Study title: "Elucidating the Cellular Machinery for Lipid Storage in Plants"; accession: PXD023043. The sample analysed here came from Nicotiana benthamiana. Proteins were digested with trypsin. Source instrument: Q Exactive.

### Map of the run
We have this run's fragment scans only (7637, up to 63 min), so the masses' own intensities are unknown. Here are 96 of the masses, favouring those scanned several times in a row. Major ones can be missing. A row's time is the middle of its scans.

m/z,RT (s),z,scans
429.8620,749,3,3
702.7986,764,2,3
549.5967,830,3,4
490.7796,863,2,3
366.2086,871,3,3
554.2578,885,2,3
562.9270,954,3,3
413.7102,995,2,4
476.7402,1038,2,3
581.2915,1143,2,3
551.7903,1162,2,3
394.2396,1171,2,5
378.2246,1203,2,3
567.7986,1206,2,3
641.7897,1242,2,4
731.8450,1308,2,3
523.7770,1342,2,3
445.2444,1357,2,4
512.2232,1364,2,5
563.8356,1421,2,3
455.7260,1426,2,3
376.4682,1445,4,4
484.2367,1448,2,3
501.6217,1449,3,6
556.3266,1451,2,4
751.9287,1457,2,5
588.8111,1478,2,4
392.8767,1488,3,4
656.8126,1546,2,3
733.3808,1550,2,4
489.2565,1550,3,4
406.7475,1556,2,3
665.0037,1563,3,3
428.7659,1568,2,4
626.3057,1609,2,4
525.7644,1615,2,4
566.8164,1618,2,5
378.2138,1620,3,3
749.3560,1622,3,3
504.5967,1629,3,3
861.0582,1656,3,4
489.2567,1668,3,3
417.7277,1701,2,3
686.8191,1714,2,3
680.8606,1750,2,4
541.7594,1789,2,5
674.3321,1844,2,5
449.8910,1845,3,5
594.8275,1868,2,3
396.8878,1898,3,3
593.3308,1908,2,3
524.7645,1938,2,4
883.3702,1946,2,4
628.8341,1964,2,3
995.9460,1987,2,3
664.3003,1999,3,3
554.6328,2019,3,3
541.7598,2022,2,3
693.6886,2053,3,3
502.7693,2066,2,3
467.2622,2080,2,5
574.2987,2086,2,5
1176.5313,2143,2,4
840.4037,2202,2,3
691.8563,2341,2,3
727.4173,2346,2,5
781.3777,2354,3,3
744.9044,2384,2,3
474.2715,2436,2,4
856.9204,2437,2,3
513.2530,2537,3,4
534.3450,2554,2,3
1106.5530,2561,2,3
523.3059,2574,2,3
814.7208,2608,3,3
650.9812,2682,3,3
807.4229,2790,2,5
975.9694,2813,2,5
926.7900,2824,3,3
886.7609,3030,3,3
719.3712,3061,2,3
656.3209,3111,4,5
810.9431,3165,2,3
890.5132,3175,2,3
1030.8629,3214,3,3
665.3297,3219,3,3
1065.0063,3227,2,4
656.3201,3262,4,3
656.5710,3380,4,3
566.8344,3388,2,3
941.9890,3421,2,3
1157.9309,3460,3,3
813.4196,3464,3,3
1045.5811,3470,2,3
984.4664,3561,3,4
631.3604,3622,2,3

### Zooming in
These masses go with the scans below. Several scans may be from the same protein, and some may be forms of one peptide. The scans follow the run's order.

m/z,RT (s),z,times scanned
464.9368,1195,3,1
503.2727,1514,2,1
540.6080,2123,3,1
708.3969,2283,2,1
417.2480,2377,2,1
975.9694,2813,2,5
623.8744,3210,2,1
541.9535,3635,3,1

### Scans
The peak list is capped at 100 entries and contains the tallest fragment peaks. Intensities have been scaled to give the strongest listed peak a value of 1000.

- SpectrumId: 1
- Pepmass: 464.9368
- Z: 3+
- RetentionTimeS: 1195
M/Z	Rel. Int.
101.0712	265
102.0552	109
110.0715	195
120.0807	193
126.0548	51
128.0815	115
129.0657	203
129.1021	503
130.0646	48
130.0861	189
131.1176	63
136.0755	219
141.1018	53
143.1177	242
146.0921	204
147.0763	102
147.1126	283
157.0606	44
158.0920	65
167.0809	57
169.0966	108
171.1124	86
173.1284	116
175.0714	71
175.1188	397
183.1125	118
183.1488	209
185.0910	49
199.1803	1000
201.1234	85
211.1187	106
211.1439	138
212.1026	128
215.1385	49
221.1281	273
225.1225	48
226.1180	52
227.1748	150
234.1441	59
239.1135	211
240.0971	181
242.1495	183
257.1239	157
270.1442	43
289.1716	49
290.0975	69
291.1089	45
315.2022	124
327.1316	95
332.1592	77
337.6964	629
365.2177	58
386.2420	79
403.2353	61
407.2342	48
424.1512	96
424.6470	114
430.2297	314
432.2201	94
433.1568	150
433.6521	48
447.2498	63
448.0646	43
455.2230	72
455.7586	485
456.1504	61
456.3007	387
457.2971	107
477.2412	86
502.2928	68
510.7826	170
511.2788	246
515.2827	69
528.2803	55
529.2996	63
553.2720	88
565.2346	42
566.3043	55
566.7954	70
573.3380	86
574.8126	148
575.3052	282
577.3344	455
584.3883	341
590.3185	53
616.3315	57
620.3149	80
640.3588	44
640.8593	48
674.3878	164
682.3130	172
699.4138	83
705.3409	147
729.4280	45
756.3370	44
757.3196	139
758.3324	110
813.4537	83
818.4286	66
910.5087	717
Fragment matches: 199.1803 a2, 910.5087 y8, 455.7586 y8^2+, 175.1188 y1, 584.3883 y5, 575.3052 y10-NH3^2+, 101.0712 immonium Q, 511.2788 y9-NH3^2+, 510.7826 y9-H2O^2+, 227.1748 b2, 574.8126 y10-H2O^2+, 327.1316 int(PND), 699.4138 y6, 813.4537 y7, 455.2230 int(PNDK), 158.0920 y1-NH3, 447.2498 y8-NH3^2+, 640.8593 y11^2+ isotope, 407.2342 y7^2+, 640.3588 y11^2+
Proposed sequence: IIQQPNDKPALR
Match probability: 99%

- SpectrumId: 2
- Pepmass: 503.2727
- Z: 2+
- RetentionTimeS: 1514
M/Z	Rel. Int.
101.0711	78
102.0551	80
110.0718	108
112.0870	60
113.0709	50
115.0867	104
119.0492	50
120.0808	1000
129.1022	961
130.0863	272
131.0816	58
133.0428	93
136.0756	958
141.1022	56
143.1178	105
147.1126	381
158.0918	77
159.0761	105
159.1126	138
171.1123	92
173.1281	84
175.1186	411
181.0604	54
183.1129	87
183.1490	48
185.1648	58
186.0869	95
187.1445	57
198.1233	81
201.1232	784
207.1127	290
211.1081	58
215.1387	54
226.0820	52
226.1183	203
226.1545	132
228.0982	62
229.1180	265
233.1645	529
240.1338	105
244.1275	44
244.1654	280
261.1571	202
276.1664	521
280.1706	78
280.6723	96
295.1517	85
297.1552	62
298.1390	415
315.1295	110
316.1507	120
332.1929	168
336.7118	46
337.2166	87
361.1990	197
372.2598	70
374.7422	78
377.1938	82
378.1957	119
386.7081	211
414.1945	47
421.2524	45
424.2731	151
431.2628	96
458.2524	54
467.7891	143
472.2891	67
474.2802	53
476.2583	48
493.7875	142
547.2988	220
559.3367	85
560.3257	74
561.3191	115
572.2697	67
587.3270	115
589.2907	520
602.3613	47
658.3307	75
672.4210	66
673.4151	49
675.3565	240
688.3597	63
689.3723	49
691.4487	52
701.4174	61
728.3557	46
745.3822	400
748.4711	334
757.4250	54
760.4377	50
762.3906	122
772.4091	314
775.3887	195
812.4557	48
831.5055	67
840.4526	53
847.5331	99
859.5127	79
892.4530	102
Fragment matches: 120.0808 immonium F, 129.1022 y1-H2O, 233.1645 a2, 745.3822 b7, 147.1126 y1, 130.0863 y1-NH3, 261.1571 b2, 332.1929 y3, 315.1295 int(GQE), 892.4530 y8, 431.2628 y4, 102.0551 immonium E, 101.0711 immonium Q, 688.3597 y6, 414.1945 int(GQEV), 728.3557 b7-NH3, 244.1275 y2-NH3
Proposed sequence: LFGQEVANK
Match probability: 99%

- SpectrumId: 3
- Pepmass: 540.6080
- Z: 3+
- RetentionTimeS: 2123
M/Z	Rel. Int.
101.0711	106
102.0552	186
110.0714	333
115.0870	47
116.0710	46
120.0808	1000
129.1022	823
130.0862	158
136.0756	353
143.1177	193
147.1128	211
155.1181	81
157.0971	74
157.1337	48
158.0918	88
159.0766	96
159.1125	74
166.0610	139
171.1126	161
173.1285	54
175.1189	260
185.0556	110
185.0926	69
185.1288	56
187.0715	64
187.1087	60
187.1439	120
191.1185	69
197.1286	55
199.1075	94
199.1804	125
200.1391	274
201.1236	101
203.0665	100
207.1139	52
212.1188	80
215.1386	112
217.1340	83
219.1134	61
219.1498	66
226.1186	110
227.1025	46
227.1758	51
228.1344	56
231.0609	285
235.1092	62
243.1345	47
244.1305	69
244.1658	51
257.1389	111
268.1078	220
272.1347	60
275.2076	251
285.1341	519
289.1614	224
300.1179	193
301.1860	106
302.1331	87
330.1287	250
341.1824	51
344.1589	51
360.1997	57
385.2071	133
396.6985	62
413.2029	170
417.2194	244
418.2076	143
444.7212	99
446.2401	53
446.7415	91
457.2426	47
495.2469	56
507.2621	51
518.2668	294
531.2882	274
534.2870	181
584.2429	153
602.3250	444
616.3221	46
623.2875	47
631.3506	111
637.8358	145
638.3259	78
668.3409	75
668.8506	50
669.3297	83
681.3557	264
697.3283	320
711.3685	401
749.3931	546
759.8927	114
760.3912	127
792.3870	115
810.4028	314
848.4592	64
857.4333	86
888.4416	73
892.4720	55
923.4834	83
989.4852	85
Fragment matches: 120.0808 immonium F, 129.1022 y1-H2O, 285.1341 b2, 110.0714 immonium H, 697.3283 b6, 810.4028 parent^2+, 681.3557 y6, 275.2076 y2, 147.1128 y1, 300.1179 int(PSD), 102.0552 immonium E, 534.2870 y5, 413.2029 int(PSDI), 130.0862 y1-NH3, 584.2429 b5, 792.3870 y7-H2O, 257.1389 a2, 923.4834 y8, 669.3297 a6, 668.3409 y12^2+, 235.1092 b4^2+, 187.1087 y3-NH3^2+, 341.1824 y6^2+
Proposed sequence: FHPSDIIEFGSDKK
Match probability: 99%

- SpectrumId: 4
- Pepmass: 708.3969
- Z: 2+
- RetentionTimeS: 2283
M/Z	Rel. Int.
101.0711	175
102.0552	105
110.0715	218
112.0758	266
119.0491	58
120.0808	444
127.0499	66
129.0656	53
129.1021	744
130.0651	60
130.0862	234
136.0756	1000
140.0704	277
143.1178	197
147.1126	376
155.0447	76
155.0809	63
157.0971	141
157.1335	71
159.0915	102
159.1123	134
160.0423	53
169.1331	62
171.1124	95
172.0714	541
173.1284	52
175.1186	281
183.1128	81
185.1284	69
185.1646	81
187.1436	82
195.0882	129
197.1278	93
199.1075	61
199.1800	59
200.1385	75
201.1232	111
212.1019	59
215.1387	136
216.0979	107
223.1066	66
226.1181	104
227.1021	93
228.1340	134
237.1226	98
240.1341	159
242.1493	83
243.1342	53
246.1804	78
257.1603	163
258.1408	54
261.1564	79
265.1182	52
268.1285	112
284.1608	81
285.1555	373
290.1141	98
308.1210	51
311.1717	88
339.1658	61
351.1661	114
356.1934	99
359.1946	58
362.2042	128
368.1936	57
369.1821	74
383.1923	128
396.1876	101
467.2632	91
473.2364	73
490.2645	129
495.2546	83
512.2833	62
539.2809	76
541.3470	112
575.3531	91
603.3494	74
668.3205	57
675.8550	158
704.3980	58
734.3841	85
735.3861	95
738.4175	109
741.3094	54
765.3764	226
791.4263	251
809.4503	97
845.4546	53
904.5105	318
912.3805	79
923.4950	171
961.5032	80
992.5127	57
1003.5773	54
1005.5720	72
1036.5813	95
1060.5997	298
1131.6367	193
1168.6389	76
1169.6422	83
Fragment matches: 129.1021 y1-H2O, 172.0714 b2, 147.1126 y1, 285.1555 b3, 904.5105 y8, 1060.5997 y10, 791.4263 y7, 130.0862 y1-NH3, 1131.6367 y11, 101.0711 immonium Q, 257.1603 a3, 228.1340 int(AGV), 490.2645 y4, 362.2042 y3, 268.1285 b3-NH3, 396.1876 b5-NH3, 356.1934 b4, 1036.5813 b11-H2O, 242.1493 int(IAG), 495.2546 b6-NH3, 261.1564 y2, 155.0447 b2-NH3, 603.3494 y5, 473.2364 y4-NH3, 512.2833 b6, 339.1658 b4-NH3, 704.3980 y6, 1003.5773 y9
Proposed sequence: GNIAGVISTIQTNK
Match probability: 99%

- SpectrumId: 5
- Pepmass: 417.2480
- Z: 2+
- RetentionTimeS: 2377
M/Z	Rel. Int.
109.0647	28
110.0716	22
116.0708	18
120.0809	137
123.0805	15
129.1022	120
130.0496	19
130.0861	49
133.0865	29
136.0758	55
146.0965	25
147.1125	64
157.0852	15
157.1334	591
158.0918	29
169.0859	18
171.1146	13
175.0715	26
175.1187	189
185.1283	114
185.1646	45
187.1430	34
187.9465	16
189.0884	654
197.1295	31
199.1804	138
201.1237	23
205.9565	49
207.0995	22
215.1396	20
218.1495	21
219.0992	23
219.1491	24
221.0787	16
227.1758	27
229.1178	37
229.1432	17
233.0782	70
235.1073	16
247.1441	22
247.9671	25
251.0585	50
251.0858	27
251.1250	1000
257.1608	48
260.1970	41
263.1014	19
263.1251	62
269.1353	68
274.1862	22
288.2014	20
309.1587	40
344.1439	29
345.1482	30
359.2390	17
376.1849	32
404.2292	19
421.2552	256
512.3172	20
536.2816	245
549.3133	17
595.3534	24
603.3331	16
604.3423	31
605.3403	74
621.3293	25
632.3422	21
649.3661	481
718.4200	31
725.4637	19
Fragment matches: 157.1334 a2, 649.3661 y5, 421.2552 y3, 536.2816 y4, 175.1187 y1, 120.0809 immonium F, 185.1283 b2, 257.1608 y2-NH3, 376.1849 int(IDF), 158.0918 y1-NH3, 274.1862 y2, 632.3422 y5-NH3, 404.2292 y3-NH3
Proposed sequence: AIIDFVR
Match probability: 85%

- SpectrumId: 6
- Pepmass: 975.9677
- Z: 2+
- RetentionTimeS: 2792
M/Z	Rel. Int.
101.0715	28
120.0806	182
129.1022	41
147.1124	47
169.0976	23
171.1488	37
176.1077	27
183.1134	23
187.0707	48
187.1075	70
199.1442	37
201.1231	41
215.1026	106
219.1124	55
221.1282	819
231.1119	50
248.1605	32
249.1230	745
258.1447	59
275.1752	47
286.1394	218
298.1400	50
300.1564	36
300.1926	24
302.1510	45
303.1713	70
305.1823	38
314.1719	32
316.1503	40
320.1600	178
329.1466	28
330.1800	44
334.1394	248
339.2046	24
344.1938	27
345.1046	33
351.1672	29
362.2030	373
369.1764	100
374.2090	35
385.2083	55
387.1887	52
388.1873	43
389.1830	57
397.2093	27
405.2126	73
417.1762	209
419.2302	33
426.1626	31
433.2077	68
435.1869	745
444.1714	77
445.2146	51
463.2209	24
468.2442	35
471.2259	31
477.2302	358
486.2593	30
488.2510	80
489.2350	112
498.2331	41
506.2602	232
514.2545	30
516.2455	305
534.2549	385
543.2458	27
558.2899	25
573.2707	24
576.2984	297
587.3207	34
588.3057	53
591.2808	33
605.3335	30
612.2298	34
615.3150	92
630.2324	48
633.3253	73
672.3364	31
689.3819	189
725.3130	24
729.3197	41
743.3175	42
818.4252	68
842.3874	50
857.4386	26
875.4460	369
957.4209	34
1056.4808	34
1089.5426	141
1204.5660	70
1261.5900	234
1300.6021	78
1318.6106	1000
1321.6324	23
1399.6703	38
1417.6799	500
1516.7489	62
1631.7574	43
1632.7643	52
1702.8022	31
Fragment matches: none made
Proposed sequence: not identified

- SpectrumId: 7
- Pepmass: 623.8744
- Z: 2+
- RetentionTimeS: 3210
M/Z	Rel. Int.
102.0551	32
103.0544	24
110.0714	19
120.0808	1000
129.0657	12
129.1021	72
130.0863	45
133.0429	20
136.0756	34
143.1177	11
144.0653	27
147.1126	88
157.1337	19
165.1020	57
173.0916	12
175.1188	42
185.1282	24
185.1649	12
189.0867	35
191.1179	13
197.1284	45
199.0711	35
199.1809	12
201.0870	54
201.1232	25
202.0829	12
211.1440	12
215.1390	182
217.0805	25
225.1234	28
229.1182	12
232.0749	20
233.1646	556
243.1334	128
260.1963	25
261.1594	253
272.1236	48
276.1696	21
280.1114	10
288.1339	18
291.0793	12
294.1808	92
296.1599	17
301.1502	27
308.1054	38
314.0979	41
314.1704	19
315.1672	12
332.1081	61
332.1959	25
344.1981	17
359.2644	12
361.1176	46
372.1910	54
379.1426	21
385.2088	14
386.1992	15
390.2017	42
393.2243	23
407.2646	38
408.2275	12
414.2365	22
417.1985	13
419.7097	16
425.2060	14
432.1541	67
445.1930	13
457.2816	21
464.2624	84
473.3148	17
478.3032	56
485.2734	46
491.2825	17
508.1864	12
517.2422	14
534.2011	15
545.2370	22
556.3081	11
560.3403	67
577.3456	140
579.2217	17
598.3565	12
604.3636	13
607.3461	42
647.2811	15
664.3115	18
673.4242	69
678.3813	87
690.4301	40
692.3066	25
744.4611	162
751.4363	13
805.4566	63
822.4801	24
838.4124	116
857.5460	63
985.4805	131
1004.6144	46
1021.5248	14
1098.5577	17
Fragment matches: 120.0808 immonium F, 215.1390 a2, 744.4611 y7, 243.1334 b2, 147.1126 y1, 129.1021 y1-H2O, 673.4242 y6, 560.3403 y5, 857.5460 y8, 372.1910 b3-H2O, 1004.6144 y9, 485.2734 b4-H2O, 130.0863 y1-NH3, 390.2017 b3, 102.0551 a1, 225.1234 b2-H2O, 301.1502 int(SNV), 332.1959 int(FLA), 260.1963 y2, 414.2365 int(ISNV), 315.1672 int(ISN), 359.2644 y3, 556.3081 b5-H2O
Proposed sequence: ELFLAISNVLK
Match probability: 99%

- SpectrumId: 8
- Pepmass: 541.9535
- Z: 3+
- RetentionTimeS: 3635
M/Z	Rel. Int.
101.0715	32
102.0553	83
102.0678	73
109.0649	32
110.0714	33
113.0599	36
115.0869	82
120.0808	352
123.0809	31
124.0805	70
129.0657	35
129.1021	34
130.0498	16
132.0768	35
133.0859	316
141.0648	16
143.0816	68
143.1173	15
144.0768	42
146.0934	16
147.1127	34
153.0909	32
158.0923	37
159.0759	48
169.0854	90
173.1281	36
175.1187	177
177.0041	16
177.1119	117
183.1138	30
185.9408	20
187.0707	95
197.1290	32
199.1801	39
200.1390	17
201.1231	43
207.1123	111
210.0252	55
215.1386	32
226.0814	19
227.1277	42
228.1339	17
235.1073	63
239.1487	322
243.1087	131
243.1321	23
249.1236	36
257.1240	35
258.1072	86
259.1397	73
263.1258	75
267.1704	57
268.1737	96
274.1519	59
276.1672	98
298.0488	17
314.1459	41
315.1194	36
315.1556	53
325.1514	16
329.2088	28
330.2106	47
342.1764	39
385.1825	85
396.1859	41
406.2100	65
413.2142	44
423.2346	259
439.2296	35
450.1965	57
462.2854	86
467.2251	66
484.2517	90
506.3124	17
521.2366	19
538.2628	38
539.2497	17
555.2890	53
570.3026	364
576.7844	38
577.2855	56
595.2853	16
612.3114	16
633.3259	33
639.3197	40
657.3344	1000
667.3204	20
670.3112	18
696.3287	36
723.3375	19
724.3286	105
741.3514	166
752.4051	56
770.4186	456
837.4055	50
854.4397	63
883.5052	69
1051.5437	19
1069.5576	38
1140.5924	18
Fragment matches: 657.3344 y5, 770.4186 y6, 570.3026 y4, 120.0808 immonium F, 423.2346 y3, 175.1187 y1, 741.3514 b8, 243.1087 int(NQ), 207.1123 int(SF-CO), 724.3286 b8-NH3, 276.1672 y2, 187.0707 int(GE), 484.2517 b5, 258.1072 int(AGE), 385.1825 b4, 102.0553 immonium E, 115.0869 a2, 259.1397 y2-NH3, 883.5052 y7, 143.0816 b2, 467.2251 b5-NH3, 406.2100 y3-NH3, 854.4397 b9, 235.1073 int(SF), 752.4051 y6-H2O, 555.2890 b6, 837.4055 b9-NH3, 159.0759 int(GE-CO), 413.2142 int(ANQV), 201.1231 int(LS), 314.1459 int(ANQ), 639.3197 y5-H2O, 342.1764 int(NQV), 538.2628 b6-NH3, 1069.5576 y9, 158.0923 y1-NH3, 173.1281 int(LS-CO), 249.1236 int(FT), 129.0657 int(AG), 257.1240 b3, 101.0715 immonium Q, 215.1386 int(EI-CO), 183.1138 int(LS-H2O), 243.1321 int(EI), 1051.5437 y9-H2O, 723.3375 b8-H2O, 1140.5924 y10, 200.1390 int(QV-CO), 228.1339 int(QV), 595.2853 b7-NH3, 612.3114 b7
Proposed sequence: AANQVAGEILSFFTR
Match probability: 99%

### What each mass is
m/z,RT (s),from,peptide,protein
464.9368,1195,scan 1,IIQQPNDKPALR,Eukaryotic translation initiation factor 3 subunit M (A0A1U7Y4G4)
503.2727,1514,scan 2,LFGQEVANK,"Red chlorophyll catabolite reductase, chloroplastic (A0A1U7Y2K2)"
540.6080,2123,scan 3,FHPSDIIEFGSDKK,"Zeaxanthin epoxidase, chloroplastic (A0A1U7VLZ2)"
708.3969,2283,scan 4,GNIAGVISTIQTNK,Eukaryotic translation initiation factor 3 subunit M (A0A1U7Y4G4)
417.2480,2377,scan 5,AIIDFVR,Eukaryotic translation initiation factor 3 subunit M (A0A1U7Y4G4)
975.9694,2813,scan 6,unknown,-
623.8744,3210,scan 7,ELFLAISNVLK,Eukaryotic translation initiation factor 3 subunit M (A0A1U7Y4G4)
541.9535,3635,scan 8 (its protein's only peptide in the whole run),AANQVAGEILSFFTR,Uncharacterized protein LOC104224012 (A0A1U7W5H6) (rests on one peptide)

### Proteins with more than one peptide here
- Scans 1, 4, 5 and 7: 4 peptides of Eukaryotic translation initiation factor 3 subunit M (LOC104244316, A0A1U7Y4G4, Nicotiana sylvestris). These scans cover residues 107-118, 178-188, 226-232 and 382-395 of its 410 residues.